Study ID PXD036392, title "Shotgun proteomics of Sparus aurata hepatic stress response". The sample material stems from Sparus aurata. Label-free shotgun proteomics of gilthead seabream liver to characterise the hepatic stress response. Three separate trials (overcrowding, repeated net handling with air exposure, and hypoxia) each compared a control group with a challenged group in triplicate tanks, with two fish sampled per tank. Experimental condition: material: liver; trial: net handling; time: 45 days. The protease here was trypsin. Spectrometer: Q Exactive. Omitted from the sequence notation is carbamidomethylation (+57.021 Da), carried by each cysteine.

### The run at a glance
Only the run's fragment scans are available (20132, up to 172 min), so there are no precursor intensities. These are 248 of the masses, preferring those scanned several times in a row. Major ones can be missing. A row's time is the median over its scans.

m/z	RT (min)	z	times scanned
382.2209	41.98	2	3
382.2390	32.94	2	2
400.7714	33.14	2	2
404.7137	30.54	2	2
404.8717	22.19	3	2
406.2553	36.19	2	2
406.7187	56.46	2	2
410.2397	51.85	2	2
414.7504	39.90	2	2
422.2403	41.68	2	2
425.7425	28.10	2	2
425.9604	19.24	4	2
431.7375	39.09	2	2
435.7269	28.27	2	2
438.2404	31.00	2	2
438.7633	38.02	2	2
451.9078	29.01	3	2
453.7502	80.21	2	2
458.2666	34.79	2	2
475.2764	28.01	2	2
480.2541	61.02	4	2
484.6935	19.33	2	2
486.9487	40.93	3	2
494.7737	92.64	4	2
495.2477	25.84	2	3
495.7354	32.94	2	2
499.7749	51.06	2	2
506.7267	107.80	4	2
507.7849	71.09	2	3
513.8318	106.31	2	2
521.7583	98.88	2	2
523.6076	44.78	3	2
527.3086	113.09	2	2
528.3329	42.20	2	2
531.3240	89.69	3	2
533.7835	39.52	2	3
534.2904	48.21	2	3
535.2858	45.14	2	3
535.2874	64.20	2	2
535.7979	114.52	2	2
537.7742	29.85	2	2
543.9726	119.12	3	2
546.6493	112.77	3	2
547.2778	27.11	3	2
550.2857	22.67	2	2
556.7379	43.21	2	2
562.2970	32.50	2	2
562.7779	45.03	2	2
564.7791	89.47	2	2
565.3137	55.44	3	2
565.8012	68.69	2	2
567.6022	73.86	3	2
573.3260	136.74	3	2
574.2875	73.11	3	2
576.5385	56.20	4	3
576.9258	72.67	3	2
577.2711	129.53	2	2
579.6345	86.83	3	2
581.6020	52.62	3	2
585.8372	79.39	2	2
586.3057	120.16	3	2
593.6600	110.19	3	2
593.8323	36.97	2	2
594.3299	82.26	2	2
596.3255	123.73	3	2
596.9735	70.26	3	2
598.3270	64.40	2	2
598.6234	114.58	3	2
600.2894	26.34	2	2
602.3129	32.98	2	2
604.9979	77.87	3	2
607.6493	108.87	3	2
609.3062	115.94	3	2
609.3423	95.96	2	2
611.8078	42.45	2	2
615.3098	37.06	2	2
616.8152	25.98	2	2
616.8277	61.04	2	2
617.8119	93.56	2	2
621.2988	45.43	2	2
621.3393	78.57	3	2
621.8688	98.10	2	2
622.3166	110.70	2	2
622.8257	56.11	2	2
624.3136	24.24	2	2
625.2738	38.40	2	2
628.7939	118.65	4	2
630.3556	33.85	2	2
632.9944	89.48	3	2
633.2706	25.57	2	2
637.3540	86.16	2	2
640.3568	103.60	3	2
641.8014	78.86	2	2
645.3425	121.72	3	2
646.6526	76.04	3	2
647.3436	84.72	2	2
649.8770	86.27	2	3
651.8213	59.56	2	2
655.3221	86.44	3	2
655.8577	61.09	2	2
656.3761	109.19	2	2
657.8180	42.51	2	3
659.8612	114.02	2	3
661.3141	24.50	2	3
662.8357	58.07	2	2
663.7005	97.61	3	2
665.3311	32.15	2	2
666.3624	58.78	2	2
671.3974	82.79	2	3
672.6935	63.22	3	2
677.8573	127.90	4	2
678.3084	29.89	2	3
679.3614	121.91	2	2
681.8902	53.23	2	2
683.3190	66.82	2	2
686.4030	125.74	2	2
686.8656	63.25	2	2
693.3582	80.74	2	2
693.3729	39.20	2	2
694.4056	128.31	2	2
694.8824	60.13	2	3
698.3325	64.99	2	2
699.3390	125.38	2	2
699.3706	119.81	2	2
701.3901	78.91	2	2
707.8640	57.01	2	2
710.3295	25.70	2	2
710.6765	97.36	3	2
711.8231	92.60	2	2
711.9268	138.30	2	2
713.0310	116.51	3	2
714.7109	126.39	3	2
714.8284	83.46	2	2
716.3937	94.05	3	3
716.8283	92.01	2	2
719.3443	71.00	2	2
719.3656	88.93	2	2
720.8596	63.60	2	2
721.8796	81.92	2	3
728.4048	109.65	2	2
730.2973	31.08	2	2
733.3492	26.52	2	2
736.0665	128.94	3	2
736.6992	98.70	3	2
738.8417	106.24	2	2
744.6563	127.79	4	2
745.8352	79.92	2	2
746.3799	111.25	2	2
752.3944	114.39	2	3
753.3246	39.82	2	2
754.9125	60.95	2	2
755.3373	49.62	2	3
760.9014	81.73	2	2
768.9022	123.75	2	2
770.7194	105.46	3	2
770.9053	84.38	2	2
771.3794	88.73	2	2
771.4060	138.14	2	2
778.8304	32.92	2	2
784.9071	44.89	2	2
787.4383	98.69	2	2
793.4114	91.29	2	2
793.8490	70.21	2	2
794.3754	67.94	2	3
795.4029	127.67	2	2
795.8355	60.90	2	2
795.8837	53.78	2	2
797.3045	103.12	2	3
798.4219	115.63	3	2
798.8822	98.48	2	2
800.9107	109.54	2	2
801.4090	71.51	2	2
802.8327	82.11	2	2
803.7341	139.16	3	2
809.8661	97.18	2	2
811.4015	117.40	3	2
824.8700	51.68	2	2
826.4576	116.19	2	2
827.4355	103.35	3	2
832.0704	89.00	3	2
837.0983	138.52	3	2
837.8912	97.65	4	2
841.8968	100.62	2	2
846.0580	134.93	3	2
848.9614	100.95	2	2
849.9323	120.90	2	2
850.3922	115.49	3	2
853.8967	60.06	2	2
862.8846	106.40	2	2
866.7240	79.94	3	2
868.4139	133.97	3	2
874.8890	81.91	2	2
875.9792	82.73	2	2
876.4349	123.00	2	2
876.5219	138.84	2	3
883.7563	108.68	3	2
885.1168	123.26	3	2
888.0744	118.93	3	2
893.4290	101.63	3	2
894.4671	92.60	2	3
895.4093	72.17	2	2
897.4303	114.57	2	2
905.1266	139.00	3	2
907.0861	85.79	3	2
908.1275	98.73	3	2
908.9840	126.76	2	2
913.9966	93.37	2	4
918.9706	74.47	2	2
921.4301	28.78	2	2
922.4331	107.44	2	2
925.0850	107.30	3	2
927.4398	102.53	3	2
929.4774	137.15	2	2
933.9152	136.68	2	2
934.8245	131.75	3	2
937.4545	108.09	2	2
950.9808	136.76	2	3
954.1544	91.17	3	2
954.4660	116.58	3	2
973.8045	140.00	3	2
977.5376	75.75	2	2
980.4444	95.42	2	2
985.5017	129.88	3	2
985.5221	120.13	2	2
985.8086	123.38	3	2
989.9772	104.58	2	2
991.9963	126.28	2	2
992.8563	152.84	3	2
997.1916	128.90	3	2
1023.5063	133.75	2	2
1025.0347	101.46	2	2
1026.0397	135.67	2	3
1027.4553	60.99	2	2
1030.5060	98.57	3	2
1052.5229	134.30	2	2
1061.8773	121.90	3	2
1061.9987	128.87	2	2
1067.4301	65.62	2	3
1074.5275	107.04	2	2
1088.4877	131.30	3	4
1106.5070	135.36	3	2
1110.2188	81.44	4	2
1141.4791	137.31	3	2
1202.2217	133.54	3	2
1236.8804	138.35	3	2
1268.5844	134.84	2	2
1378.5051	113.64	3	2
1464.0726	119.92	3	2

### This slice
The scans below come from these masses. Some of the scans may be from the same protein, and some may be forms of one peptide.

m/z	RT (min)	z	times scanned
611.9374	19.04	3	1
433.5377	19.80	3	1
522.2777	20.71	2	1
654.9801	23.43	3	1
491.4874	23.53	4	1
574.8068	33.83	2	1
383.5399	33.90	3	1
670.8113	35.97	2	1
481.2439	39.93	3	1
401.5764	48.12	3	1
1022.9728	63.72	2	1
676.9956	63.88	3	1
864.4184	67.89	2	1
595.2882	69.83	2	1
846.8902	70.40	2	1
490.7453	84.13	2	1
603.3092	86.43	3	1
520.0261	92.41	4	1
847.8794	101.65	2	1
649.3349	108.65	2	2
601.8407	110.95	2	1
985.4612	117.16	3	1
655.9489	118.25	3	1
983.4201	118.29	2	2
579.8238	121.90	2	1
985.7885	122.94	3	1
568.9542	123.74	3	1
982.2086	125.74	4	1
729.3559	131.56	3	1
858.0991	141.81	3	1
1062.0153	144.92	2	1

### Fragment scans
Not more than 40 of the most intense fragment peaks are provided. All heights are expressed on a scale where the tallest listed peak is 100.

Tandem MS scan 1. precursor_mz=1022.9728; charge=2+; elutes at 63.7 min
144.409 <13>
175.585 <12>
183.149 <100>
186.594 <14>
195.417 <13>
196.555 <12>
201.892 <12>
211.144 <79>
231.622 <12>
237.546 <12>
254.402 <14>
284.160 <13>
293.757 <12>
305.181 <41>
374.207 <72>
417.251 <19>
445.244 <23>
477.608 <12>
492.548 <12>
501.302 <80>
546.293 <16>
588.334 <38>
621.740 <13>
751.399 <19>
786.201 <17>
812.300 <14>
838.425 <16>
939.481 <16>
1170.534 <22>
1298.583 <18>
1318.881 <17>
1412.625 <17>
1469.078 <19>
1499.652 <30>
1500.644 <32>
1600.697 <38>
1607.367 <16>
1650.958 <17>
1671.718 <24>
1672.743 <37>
Explained peaks:
305.181,y3
501.302,y5
588.334,y6
751.399,y7
838.425,y8
939.481,y9
1298.583,y12
1412.625,y13
1499.652,y14
1600.697,y15
1671.718,y16
211.144,b2
374.207,b3
445.244,b4
546.293,b5
183.149,a2
417.251,a4
284.160,internal SPV
1500.644,y14 isotope
Possible identities:
1) PLYATSNEDDTSYSPVSAK: 0.99
From: Lysosome membrane protein 2-like (LOC115592573, A0A671V3F1)

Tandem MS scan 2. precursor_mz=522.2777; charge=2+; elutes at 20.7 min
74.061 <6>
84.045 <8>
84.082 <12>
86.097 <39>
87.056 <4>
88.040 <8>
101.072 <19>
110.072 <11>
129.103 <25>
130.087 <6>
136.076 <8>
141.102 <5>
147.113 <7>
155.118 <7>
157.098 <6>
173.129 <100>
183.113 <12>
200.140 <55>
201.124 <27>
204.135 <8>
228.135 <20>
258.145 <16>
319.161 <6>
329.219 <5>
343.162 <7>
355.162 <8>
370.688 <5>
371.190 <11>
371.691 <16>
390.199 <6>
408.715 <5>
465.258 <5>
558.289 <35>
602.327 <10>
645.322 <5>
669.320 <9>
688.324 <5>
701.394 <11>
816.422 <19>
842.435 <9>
Explained peaks:
147.113,y1
602.327,y5
701.394,y6
816.422,y7
408.715,y7++
465.258,y8++
228.135,b2
343.162,b3
129.103,y1-H2O
130.087,y1-NH3
87.056,a1
200.140,a2
84.082,imm(K-NH3)
86.097,imm(L/I)
88.040,imm(D)
Possible identities:
1) NLDVSRPDK: 0.99
From: Dolichyl-diphosphooligosaccharide--protein glycosyltransferase subunit STT3A (STT3A, A0A671VY27)
Likely also present: TVGVQPAADGK, charge 2, m/z 521.78; its peaks: b2 201.124, y2 204.135, b3 258.145, y3 319.161, y4 390.199, y6 558.289, y9 842.435

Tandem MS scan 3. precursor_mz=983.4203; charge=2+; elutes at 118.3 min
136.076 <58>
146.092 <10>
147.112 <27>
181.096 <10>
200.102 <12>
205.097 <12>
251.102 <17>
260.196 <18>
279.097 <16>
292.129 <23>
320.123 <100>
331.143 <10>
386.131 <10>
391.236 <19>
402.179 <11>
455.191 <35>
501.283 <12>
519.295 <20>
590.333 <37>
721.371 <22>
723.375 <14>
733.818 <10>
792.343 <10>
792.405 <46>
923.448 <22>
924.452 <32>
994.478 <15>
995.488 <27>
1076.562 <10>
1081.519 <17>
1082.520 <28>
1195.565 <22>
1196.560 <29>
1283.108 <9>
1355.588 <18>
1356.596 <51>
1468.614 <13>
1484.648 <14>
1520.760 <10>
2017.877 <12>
Explained peaks:
147.112,y1
260.196,y2
391.236,y3
519.295,y4
590.333,y5
721.371,y6
792.405,y7
923.448,y8
994.478,y9
1081.519,y10
1195.565,y11
1355.588,y12
205.097,b2
320.123,b3
501.283,y4-H2O
733.818,y13-NH3++
292.129,a3
200.102,internal AQ
251.102,internal DY-CO
279.097,internal DY
331.143,internal MAQ
402.179,internal AMAQ
136.076,imm(Y)
1196.560,y11 isotope
Possible identities:
1) FGDYQCNSAMAMAQMLK: 0.99
From: Arginine--tRNA ligase, cytoplasmic (RARS1, A0A671U902)

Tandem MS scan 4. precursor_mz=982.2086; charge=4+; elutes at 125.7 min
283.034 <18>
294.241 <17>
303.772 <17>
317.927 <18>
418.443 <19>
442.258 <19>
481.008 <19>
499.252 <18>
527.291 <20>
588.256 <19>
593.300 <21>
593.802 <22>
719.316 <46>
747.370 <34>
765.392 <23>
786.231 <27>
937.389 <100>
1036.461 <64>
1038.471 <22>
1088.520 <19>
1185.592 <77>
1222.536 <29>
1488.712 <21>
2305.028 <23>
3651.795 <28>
Explained peaks:
719.316,y6
937.389,y8
1036.461,y9
1222.536,y10
765.392,b7
1038.471,b20++
747.370,b7-H2O
Possible identities:
1) EHGTQLVLTSDPMEAAHGSNVLVTDTWVSMGQEEEK: 0.60
From: ornithine carbamoyltransferase (OTC, A0A671VL63), if the peptide is right

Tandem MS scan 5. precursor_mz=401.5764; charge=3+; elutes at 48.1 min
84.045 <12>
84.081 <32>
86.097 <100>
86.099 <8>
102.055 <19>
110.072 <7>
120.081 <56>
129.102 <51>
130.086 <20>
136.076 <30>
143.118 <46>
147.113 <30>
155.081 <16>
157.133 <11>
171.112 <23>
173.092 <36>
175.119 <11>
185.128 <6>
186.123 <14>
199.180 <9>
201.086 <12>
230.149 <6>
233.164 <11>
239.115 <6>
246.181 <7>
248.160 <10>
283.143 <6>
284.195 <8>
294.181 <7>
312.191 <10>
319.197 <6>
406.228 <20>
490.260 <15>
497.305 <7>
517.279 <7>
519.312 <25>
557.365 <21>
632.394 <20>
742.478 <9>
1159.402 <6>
Explained peaks:
147.113,y1
246.181,y2
557.365,y5
742.478,y7
201.086,b2
129.102,y1-H2O
130.086,y1-NH3
173.092,a2
294.181,internal PTI-H2O
312.191,internal PTI
84.045,imm(E-H2O)
84.081,imm(K-NH3)
86.097,imm(L/I)
102.055,imm(E)
120.081,imm(F)
Possible identities:
1) AEFLGKPTIVK: 0.99
From: non-specific serine/threonine protein kinase (TP53RK, A0A671YH52)

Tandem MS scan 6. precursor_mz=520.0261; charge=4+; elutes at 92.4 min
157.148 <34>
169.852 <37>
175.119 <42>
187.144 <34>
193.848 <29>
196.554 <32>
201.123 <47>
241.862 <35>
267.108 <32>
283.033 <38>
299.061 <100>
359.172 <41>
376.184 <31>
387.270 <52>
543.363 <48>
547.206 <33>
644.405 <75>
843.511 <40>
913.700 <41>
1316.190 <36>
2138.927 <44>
Explained peaks:
175.119,y1
387.270,y3
543.363,y5
644.405,y6
267.108,b2
376.184,internal FLD
Possible identities:
1) EHHQTFLDLNPTTGVIVR: 0.90
From: Lysosome membrane protein 2-like (LOC115592573, A0A671V3F1)

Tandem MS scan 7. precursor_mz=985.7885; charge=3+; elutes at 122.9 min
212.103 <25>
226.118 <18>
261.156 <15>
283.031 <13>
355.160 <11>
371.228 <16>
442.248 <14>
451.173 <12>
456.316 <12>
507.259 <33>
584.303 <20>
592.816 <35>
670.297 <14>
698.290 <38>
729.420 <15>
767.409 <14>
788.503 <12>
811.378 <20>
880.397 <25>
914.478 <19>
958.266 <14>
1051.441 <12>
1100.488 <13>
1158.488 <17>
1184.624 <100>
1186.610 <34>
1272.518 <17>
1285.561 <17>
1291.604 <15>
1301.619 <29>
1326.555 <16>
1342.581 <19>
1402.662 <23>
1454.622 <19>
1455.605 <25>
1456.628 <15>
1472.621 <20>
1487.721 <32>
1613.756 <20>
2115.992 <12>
Explained peaks:
507.259,y4
767.409,y6
914.478,y7
1301.619,y11
1402.662,y12
1613.756,y14
698.290,b6
811.378,b7
1100.488,b10
1285.561,b12
1342.581,b13
880.397,b8-H2O
670.297,a6
226.118,internal AGP
371.228,internal GILS
Possible identities:
1) HTCEGILSMANAGPNTN[Deamidated]GSQFFICTVK: 0.80
From: Peptidyl-prolyl cis-trans isomerase (LOC115581389, A0A671TNN9), if the peptide is right

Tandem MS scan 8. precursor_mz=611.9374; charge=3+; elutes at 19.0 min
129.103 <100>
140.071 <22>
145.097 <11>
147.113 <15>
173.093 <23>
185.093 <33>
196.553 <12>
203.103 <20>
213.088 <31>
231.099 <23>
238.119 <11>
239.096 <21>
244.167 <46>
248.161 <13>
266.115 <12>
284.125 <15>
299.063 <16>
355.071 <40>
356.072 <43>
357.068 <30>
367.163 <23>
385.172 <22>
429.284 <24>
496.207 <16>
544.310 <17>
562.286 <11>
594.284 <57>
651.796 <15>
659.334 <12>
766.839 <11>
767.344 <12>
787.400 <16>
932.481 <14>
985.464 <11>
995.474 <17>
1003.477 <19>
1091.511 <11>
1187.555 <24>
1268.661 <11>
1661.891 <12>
Explained peaks:
147.113,y1
244.167,y2
429.284,y4
544.310,y5
659.334,y6
787.400,y7
1003.477,y9
1187.555,y11
594.284,y11++
651.796,y12++
766.839,y14++
231.099,b2
129.103,y1-H2O
985.464,y9-H2O
213.088,b2-H2O
284.125,b3-H2O
385.172,b4-H2O
203.103,a2
145.097,internal TA-CO
173.093,internal TA
185.093,internal PS
767.344,y14++ isotope
Possible identities:
1) ETATEDPSSEQDN[Deamidated]GKPK: 0.99
From: Serine/threonine-protein phosphatase PGAM5, mitochondrial (PGAM5, A0A671TGM7)

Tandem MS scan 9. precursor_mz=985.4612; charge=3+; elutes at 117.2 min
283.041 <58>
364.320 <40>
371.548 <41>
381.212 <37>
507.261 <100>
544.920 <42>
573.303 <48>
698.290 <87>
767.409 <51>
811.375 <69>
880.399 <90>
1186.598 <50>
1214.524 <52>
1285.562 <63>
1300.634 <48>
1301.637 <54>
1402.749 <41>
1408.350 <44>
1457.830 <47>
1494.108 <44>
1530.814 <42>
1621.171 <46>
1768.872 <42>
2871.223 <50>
Explained peaks:
507.261,y4
767.409,y6
1186.598,y10
1300.634,y11
698.290,b6
811.375,b7
1214.524,b11
1285.562,b12
880.399,b8-H2O
1301.637,y11 isotope
Possible identities:
1) HTCEGILSMANAGPNTNGSQFFICTVK: 0.90
From: Peptidyl-prolyl cis-trans isomerase (LOC115581389, A0A671TNN9)

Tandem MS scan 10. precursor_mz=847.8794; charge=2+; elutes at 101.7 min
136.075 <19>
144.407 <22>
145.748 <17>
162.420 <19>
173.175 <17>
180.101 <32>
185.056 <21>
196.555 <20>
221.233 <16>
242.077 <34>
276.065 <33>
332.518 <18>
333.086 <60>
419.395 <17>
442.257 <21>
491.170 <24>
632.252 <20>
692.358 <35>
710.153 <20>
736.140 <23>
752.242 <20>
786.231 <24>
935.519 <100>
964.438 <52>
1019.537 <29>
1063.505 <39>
Explained peaks:
964.438,y9
1063.505,y10
276.065,b2
333.086,b3
632.252,b5
Possible identities:
1) DCGWIVADCTAEGLK: 0.90
From: Terpene cyclase/mutase family member (LSS, A0A671U6I8)

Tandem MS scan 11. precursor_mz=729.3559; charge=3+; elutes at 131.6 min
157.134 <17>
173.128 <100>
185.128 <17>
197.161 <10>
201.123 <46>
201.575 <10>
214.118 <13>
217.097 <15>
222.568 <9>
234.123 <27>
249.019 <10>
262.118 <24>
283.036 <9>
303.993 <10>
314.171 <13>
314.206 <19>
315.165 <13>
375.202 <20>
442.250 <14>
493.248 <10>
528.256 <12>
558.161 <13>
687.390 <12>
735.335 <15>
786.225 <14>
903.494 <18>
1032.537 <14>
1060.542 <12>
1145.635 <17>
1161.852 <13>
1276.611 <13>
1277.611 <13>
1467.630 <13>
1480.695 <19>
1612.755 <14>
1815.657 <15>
Explained peaks:
1060.542,y9
1276.611,y11
1480.695,y13
201.123,b2
315.165,b3
173.128,a2
375.202,internal NFI
528.256,internal YNHI
1277.611,y11 isotope
Possible identities:
1) TVNFIMGFTDSDAYNHILK: 0.90
From: Uncharacterized LOC115577661 (LOC115577661, A0A671USF7)

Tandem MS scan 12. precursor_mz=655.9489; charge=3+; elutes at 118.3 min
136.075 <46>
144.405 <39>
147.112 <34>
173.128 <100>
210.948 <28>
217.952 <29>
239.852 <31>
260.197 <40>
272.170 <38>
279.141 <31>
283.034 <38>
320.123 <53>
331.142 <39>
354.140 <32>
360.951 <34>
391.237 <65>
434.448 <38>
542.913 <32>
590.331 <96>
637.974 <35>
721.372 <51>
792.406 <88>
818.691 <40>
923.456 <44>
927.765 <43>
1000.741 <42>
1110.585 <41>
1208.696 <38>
The same neutral mass as scan 3, at another charge and at about the same time. Recurring here: that scan's b3, y1, y2, y3, y5, y6, y7 and y8.
Explained peaks:
147.112,y1
260.197,y2
391.237,y3
590.331,y5
721.372,y6
792.406,y7
923.456,y8
320.123,b3
331.142,internal MAQ
136.075,imm(Y)
Possible identities:
1) FGDYQCNSAMAMAQMLK: 0.99
From: Arginine--tRNA ligase, cytoplasmic (RARS1, A0A671U902)

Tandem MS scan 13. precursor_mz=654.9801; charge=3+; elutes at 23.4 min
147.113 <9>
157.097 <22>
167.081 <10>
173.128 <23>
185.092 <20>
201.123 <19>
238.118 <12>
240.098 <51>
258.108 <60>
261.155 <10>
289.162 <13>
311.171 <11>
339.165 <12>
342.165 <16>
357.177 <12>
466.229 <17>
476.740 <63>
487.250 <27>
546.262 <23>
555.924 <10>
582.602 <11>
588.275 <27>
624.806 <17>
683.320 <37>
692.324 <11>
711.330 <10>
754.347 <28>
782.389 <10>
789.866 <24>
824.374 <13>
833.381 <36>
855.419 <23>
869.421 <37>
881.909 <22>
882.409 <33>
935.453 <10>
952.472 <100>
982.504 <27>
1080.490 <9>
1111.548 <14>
Explained peaks:
289.162,y2
546.262,y4
683.320,y5
342.165,y5++
782.389,y6
869.421,y7
982.504,y8
1111.548,y9
624.806,y10++
754.347,y13++
789.866,y14++
833.381,y15++
555.924,y15+++
881.909,y16++
588.275,y16+++
201.123,b2
824.374,y15-H2O++
173.128,a2
882.409,y16++ isotope
Possible identities:
1) LSPSASGDHELSVHQENR: 0.99
From: Uncharacterized LOC115577661 (LOC115577661, A0A671USF7)
Likely also present: EQVPPAAEPENK, charge 2, m/z 654.83; its peaks: y1 147.113, b2 258.108, y2 261.155, b3 357.177, y4 487.250, y8 855.419, y9 952.472

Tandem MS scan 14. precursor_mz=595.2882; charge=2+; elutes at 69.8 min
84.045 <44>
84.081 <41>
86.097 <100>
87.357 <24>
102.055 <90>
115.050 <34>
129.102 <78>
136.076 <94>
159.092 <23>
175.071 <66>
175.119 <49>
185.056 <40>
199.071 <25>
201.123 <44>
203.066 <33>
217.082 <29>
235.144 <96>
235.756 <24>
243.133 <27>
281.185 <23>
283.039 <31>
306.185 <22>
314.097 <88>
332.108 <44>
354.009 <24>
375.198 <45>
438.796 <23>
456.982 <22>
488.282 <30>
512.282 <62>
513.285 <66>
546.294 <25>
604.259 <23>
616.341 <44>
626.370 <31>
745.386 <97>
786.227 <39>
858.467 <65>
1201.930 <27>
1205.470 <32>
Explained peaks:
175.119,y1
375.198,y3
488.282,y4
616.341,y5
745.386,y6
858.467,y7
203.066,b2
332.108,b3
185.056,b2-H2O
314.097,b3-H2O
175.071,a2
84.045,imm(E-H2O)
86.097,imm(L/I)
102.055,imm(E)
Possible identities:
1) DSELEQLAER: 0.99
From: non-specific serine/threonine protein kinase (TP53RK, A0A671YH52)

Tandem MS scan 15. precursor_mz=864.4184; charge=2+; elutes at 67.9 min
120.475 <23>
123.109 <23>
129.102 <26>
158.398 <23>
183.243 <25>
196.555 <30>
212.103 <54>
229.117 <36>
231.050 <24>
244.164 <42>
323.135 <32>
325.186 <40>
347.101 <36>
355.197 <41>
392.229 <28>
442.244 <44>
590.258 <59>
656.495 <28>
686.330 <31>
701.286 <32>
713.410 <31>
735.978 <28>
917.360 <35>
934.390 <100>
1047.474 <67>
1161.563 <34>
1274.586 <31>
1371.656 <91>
Explained peaks:
244.164,y2
590.258,y5
934.390,y8
1047.474,y9
1371.656,y12
686.330,y12++
229.117,b2
129.102,y1-H2O
355.197,y3-H2O
701.286,y6-H2O
917.360,y8-NH3
212.103,internal PN
325.186,internal PNL
347.101,internal EGC
Possible identities:
1) LDQPNLLNTEGCEPK: 0.99
From: Tetraspanin 36 (tspan36, A0A671UCD0)

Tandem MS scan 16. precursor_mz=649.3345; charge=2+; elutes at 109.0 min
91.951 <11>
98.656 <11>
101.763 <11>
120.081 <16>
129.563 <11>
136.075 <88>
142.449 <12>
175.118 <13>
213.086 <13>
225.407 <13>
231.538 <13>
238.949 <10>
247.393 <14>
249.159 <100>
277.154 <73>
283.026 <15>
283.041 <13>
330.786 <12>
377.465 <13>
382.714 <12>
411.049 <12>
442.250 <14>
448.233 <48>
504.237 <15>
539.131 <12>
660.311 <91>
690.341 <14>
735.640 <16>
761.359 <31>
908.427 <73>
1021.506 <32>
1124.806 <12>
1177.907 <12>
Explained peaks:
175.118,y1
448.233,y3
660.311,y5
761.359,y6
908.427,y7
1021.506,y8
277.154,b2
249.159,a2
213.086,internal PD
120.081,imm(F)
136.075,imm(Y)
Possible identities:
1) IYIFTPDLCR: 0.99
From: Lysosome membrane protein 2-like (LOC115592573, A0A671V3F1)

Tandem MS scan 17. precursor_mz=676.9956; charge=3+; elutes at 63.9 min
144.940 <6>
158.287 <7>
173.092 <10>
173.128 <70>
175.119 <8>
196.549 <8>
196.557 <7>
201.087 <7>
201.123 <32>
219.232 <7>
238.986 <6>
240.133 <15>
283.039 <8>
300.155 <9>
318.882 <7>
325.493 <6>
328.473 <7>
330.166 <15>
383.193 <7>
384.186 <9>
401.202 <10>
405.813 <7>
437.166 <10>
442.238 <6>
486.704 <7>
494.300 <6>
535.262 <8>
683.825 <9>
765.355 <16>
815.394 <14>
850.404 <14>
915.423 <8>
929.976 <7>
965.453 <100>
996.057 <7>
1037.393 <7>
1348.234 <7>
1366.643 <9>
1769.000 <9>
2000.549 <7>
Explained peaks:
175.119,y1
535.262,y5
965.453,y9
1366.643,y13
683.825,y13++
765.355,y14++
850.404,y16++
201.123,b2
330.166,b3
401.202,b4
383.193,b4-H2O
173.128,a2
173.092,internal EA-CO
201.087,internal EA
300.155,internal EAV
437.166,internal YGSE
Possible identities:
1) SLEAVYGSEKPTMTSAAMR: 0.99
From: Aldo-keto reductase family 7, member A3 (aflatoxin aldehyde reductase) (AKR7L, A0A671VY32)

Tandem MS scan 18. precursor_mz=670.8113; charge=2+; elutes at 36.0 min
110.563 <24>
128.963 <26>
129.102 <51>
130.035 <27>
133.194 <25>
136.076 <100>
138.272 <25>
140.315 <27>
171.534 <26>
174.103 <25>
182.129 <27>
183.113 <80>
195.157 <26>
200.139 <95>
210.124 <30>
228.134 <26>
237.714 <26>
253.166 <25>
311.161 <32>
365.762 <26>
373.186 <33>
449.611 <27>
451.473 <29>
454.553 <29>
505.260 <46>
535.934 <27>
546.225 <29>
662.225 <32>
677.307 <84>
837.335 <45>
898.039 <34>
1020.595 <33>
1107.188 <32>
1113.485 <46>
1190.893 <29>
Explained peaks:
505.260,y5
677.307,y7
837.335,y8
1113.485,y10
228.134,b2
129.102,y1-H2O
210.124,b2-H2O
373.186,b3-H2O
200.139,a2
136.076,imm(Y)
Possible identities:
1) QVYLCGN[Deamidated]SAEAK: 0.90
From: STEAP family member 4 (STEAP4, A0A671TTR3)

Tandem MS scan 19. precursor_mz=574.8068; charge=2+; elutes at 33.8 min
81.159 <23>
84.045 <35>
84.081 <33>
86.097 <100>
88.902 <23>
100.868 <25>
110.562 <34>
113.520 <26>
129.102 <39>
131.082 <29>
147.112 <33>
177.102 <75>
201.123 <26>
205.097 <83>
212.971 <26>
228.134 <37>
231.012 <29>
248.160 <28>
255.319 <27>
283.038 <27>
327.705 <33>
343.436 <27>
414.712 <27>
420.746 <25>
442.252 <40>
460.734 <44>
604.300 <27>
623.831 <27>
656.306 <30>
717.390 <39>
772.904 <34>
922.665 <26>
Explained peaks:
147.112,y1
604.300,y5
717.390,y6
205.097,b2
129.102,y1-H2O
414.712,y7-NH3++
177.102,a2
84.045,imm(E-H2O)
84.081,imm(K-NH3)
86.097,imm(L/I)
Possible identities:
1) GFVQLDEGRK: 0.90
From: Arginine--tRNA ligase, cytoplasmic (RARS1, A0A671U902)

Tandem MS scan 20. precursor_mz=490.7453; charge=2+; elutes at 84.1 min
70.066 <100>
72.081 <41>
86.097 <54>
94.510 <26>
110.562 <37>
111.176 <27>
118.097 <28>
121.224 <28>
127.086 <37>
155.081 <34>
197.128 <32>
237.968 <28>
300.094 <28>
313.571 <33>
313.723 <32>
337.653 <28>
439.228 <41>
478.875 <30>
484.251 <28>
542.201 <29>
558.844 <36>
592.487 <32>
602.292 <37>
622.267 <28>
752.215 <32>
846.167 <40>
Explained peaks:
439.228,y3
602.292,y4
197.128,a2
70.066,imm(P)
86.097,imm(L/I)
Possible identities:
1) [Gln->pyro-Glu]-QIGPYTYR: 0.90
From: Lysosome membrane protein 2-like (LOC115592573, A0A671V3F1)

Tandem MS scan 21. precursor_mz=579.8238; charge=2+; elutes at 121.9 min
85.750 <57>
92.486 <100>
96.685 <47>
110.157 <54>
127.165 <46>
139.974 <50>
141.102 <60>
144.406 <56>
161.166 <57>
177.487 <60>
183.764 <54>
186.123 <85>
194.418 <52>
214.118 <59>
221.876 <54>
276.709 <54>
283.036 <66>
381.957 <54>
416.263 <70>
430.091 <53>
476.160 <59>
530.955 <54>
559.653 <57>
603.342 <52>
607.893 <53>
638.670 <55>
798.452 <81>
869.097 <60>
Explained peaks:
416.263,y4
798.452,y7
214.118,b2
186.123,a2
Possible identities:
1) NVFPVWALGR: 0.70
From: Terpene cyclase/mutase family member (LSS, A0A671U6I8), if the peptide is right

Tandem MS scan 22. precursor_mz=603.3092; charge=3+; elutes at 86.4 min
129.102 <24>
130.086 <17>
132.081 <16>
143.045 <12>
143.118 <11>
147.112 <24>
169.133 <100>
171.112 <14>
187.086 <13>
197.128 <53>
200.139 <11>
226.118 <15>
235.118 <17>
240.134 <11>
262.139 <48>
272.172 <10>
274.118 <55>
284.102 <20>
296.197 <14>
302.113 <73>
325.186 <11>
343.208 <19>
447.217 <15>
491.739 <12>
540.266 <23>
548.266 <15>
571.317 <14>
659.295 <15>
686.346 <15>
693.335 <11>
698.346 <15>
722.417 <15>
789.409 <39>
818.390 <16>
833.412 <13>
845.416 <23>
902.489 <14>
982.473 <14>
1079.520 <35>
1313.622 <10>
Explained peaks:
147.112,y1
262.139,y2
698.346,y6
845.416,y7
982.473,y8
491.739,y8++
1079.520,y9
540.266,y9++
1313.622,y11
226.118,b3
325.186,b4
129.102,y1-H2O
130.086,y1-NH3
296.197,internal PVV
Possible identities:
1) GAPVVASFPHFHLADDK: 0.99
From: Lysosome membrane protein 2-like (LOC115592573, A0A671V3F1)

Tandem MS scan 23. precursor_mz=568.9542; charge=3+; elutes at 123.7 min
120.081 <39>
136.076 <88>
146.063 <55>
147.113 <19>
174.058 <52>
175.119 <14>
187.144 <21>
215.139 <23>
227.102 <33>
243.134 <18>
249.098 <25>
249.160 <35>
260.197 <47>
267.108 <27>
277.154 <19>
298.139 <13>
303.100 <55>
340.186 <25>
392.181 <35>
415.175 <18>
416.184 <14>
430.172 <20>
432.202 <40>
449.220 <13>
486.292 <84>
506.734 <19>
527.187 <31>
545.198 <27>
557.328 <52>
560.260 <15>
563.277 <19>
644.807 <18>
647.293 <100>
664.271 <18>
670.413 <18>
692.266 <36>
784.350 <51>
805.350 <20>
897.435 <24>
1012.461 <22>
Explained peaks:
147.113,y1
260.197,y2
486.292,y4
557.328,y5
670.413,y6
267.108,b2
430.172,b3
545.198,b4
692.266,b5
805.350,b6
249.098,b2-H2O
527.187,b4-H2O
664.271,a5
563.277,precursor-NH3+++
187.144,internal TL-CO
215.139,internal TL
227.102,internal PE
243.134,internal LE
298.139,internal APE
340.186,internal PEL
120.081,imm(F)
136.076,imm(Y)
Possible identities:
1) EHYDFLETLAPELK: 0.99
From: STEAP family member 4 (STEAP4, A0A671TTR3)

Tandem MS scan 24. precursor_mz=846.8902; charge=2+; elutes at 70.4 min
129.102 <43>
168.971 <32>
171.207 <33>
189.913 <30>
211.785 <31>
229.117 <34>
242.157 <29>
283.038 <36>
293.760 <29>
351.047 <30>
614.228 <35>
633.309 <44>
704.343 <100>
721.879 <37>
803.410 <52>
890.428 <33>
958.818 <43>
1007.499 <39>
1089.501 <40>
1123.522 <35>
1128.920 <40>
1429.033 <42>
Explained peaks:
633.309,y5
704.343,y6
803.410,y7
1007.499,y9
229.117,b2
129.102,y1-H2O
Possible identities:
1) IDNNNDGFVAEDELK: 0.90
From: Calumenin a (CALU, A0A671UDV4)

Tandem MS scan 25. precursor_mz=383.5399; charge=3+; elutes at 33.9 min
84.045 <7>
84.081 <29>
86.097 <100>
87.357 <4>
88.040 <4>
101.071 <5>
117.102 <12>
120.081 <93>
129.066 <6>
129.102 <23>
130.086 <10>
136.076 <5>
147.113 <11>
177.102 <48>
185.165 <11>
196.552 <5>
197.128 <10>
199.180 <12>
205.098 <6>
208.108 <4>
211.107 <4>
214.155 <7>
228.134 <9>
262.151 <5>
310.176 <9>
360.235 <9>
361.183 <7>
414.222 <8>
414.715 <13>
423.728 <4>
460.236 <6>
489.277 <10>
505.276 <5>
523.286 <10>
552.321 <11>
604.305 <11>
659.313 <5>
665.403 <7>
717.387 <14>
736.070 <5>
Same neutral mass as scan 19, at another charge and at about the same time. The peaks in common include that scan's b2, y1, y5 and y6.
Explained peaks:
147.113,y1
360.235,y3
489.277,y4
604.305,y5
717.387,y6
205.098,b2
129.102,y1-H2O
130.086,y1-NH3
414.222,y7-H2O++
414.715,y7-NH3++
177.102,a2
228.134,internal VQ
84.045,imm(E-H2O)
84.081,imm(K-NH3)
86.097,imm(L/I)
88.040,imm(D)
101.071,imm(Q)
120.081,imm(F)
Possible identities:
1) GFVQLDEGRK: 0.99
From: Arginine--tRNA ligase, cytoplasmic (RARS1, A0A671U902)

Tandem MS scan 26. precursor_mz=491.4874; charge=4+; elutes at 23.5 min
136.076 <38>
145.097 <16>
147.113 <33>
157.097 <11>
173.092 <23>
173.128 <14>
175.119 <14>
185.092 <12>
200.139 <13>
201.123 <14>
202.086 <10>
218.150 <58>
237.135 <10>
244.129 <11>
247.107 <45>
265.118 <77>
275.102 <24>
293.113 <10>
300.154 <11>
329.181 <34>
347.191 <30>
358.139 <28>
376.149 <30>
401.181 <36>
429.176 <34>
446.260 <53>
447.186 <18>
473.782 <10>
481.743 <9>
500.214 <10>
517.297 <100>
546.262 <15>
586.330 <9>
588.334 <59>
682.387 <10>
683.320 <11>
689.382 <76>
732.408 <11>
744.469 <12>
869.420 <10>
The same neutral mass as scan 13, in a different charge state and at about the same time. Shared peaks include that scan's b2, y4, y5 and y7.
Explained peaks:
175.119,y1
546.262,y4
683.320,y5
869.420,y7
201.123,b2
401.181,y3-NH3
265.118,y4-NH3++
173.128,a2
Possible identities:
1) LSPSASGDHELSVHQENR: 0.90
From: Uncharacterized LOC115577661 (LOC115577661, A0A671USF7)

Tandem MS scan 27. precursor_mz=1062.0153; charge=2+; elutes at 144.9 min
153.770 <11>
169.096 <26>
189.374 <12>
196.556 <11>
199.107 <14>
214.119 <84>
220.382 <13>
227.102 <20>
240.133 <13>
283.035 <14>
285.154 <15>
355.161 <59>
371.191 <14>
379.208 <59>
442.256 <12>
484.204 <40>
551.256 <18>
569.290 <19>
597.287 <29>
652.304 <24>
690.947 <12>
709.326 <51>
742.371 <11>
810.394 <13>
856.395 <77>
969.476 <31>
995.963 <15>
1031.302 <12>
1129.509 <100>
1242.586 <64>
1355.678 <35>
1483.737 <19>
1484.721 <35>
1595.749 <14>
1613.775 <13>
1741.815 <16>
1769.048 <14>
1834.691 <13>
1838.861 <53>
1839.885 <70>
Explained peaks:
379.208,y3
551.256,y5
652.304,y6
709.326,y7
856.395,y8
969.476,y9
1129.509,y10
1242.586,y11
1355.678,y12
1484.721,y13
1741.815,y15
1838.861,y16
214.119,b3
285.154,b4
1595.749,y14-NH3
169.096,internal AP
199.107,internal PE-CO
227.102,internal PE
240.133,internal AAP
355.161,internal PEQ
371.191,internal QEL
484.204,internal PEQE
597.287,internal PEQEL
Possible identities:
1) AAAAPEQELLCIFGTGDFGR: 0.99
From: STEAP family member 4 (STEAP4, A0A671TTR3)

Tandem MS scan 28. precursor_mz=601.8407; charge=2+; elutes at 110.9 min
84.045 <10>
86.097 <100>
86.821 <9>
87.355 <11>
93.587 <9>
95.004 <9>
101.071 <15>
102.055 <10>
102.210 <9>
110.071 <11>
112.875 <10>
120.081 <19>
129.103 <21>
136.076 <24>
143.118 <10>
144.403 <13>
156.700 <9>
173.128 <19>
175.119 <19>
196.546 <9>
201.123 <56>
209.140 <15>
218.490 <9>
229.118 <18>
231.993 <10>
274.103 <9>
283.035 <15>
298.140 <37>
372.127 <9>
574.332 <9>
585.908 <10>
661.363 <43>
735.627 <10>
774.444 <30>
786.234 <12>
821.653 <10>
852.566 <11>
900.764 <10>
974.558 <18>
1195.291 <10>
Explained peaks:
175.119,y1
574.332,y5
661.363,y6
774.444,y7
974.558,y9
229.118,b2
298.140,b3-H2O
201.123,a2
84.045,imm(Q-NH3)
86.097,imm(L/I)
101.071,imm(Q)
Possible identities:
1) DISLLSSIAQR: 0.99
From: Methyltransferase-like 26 (mettl26, A0A671UBV8)

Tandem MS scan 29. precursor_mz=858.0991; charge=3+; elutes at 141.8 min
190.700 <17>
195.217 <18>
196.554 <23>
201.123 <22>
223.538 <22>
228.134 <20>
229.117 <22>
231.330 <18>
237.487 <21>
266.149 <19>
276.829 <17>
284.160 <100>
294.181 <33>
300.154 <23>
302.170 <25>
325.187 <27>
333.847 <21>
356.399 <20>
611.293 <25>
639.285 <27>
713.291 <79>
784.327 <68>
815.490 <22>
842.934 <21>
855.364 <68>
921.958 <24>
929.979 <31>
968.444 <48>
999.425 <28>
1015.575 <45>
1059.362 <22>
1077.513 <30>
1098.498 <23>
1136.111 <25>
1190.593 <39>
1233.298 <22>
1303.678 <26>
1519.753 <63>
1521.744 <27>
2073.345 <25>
Explained peaks:
294.181,y2
713.291,y6
784.327,y7
855.364,y8
968.444,y9
1519.753,y14
921.958,y16++
302.170,b3
284.160,b3-H2O
201.123,internal LS
228.134,internal NI
229.117,internal LD
Possible identities:
1) STILSLDWHPNNILLAAGSCDFK: 0.90
From: Actin-related protein 2/3 complex subunit (ARPC1B, A0A671U359)

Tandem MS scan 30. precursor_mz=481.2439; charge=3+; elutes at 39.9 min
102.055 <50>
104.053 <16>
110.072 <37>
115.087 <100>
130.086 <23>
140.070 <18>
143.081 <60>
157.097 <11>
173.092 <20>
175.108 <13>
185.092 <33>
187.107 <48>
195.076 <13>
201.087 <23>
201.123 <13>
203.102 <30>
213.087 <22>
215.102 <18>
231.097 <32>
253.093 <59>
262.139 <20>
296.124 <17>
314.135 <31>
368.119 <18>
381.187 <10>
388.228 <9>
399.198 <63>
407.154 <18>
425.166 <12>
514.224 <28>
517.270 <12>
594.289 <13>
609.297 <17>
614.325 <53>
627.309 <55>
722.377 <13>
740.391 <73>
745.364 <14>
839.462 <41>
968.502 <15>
Explained peaks:
262.139,y2
399.198,y3
514.224,y4
627.309,y5
740.391,y6
839.462,y7
968.502,y8
143.081,b2
130.086,y1-NH3
381.187,y3-H2O
609.297,y5-H2O
722.377,y6-H2O
115.087,a2
173.092,internal AE-CO
175.108,internal TT-CO
185.092,internal TT-H2O
201.087,internal AE
203.102,internal TT
213.087,internal ET-H2O
231.097,internal ET
253.093,internal DH
368.119,internal DHD
102.055,imm(E)
110.072,imm(H)
Possible identities:
1) AAETTEVLLDHDK: 0.99
From: Arginine--tRNA ligase, cytoplasmic (RARS1, A0A671U902)

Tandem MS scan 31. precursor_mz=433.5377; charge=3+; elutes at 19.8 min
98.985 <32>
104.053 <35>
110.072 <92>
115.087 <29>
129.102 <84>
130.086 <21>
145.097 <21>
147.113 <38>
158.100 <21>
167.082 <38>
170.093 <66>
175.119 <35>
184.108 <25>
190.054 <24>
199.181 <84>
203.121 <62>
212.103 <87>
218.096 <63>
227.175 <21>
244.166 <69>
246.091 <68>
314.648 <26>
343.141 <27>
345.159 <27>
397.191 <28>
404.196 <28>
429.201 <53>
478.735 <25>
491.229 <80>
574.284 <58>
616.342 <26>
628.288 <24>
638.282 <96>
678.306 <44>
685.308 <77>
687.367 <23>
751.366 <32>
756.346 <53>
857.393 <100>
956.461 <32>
Explained peaks:
147.113,y1
244.166,y2
404.196,y3
491.229,y4
628.288,y5
314.648,y5++
685.308,y6
756.346,y7
857.393,y8
429.201,y8++
956.461,y9
478.735,y9++
212.103,b2
343.141,b3
129.102,y1-H2O
130.086,y1-NH3
184.108,a2
218.096,internal NM-CO
246.091,internal NM
345.159,internal NMV
104.053,imm(M)
110.072,imm(H)
Possible identities:
1) PNMVTAGHSCPK: 0.99
From: Fructose-bisphosphate aldolase (ALDOA, A0A671VEZ0)

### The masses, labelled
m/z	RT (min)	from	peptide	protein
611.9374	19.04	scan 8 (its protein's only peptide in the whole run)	ETATEDPSSEQDN[Deamidated]GKPK	PGAM5 (rests on one peptide)
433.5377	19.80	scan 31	PNMVTAGHSCPK	ALDOA
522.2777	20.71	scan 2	NLDVSRPDK	STT3A
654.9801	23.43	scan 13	LSPSASGDHELSVHQENR	Uncharacterized LOC115577661 (A0A671USF7)
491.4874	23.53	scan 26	LSPSASGDHELSVHQENR	Uncharacterized LOC115577661 (A0A671USF7)
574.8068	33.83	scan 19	GFVQLDEGRK	RARS1
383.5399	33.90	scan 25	GFVQLDEGRK	RARS1
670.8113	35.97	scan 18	QVYLCGN[Deamidated]SAEAK	STEAP4
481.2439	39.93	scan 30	AAETTEVLLDHDK	RARS1
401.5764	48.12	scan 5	AEFLGKPTIVK	TP53RK
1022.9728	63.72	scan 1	PLYATSNEDDTSYSPVSAK	Lysosome membrane protein 2-like (A0A671V3F1)
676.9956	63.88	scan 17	SLEAVYGSEKPTMTSAAMR	AKR7L
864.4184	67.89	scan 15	LDQPNLLNTEGCEPK	tspan36
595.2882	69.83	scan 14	DSELEQLAER	TP53RK
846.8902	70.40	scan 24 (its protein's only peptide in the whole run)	IDNNNDGFVAEDELK	CALU (rests on one peptide)
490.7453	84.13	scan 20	[Gln->pyro-Glu]-QIGPYTYR	Lysosome membrane protein 2-like (A0A671V3F1)
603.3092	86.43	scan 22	GAPVVASFPHFHLADDK	Lysosome membrane protein 2-like (A0A671V3F1)
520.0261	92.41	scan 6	EHHQTFLDLNPTTGVIVR	Lysosome membrane protein 2-like (A0A671V3F1)
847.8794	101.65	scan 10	DCGWIVADCTAEGLK	LSS
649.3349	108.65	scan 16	IYIFTPDLCR	Lysosome membrane protein 2-like (A0A671V3F1)
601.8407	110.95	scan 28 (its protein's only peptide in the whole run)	DISLLSSIAQR	mettl26 (rests on one peptide)
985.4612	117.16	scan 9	HTCEGILSMANAGPNTNGSQFFICTVK	Peptidyl-prolyl cis-trans isomerase (A0A671TNN9)
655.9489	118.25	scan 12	FGDYQCNSAMAMAQMLK	RARS1
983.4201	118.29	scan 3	FGDYQCNSAMAMAQMLK	RARS1
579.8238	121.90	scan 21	NVFPVWALGR (uncertain)	LSS, if the peptide is right
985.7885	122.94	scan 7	HTCEGILSMANAGPNTN[Deamidated]GSQFFICTVK (uncertain)	Peptidyl-prolyl cis-trans isomerase (A0A671TNN9), if the peptide is right
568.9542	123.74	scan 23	EHYDFLETLAPELK	STEAP4
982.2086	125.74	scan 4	EHGTQLVLTSDPMEAAHGSNVLVTDTWVSMGQEEEK (uncertain)	OTC, if the peptide is right
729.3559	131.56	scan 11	TVNFIMGFTDSDAYNHILK	Uncharacterized LOC115577661 (A0A671USF7)
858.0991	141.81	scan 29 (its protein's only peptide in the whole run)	STILSLDWHPNNILLAAGSCDFK	ARPC1B (rests on one peptide)
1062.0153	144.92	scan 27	AAAAPEQELLCIFGTGDFGR	STEAP4

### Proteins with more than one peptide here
- Scans 1, 6, 16, 20 and 22: 5 peptides of Lysosome membrane protein 2-like (LOC115592573, A0A671V3F1). These scans cover residues 87-94, 268-277, 337-353, 366-383 and 480-498 of its 519 residues.
- Scans 3, 12, 19, 25 and 30: 3 peptides of Arginine--tRNA ligase, cytoplasmic (RARS1, A0A671U902). These scans cover residues 118-134, 361-370 and 566-578 of its 668 residues.
- Scans 5 and 14: 2 peptides of non-specific serine/threonine protein kinase (TP53RK, A0A671YH52). These scans cover residues 30-40 and 117-126 of its 236 residues.
- Scans 11, 13 and 26: 2 peptides of Uncharacterized LOC115577661 (LOC115577661, A0A671USF7). These scans cover residues 44-62 and 71-88 of its 213 residues.
- Scans 18, 23 and 27: 3 peptides of STEAP family member 4 (STEAP4, A0A671TTR3). These scans cover residues 25-44, 97-110 and 165-176 of its 481 residues.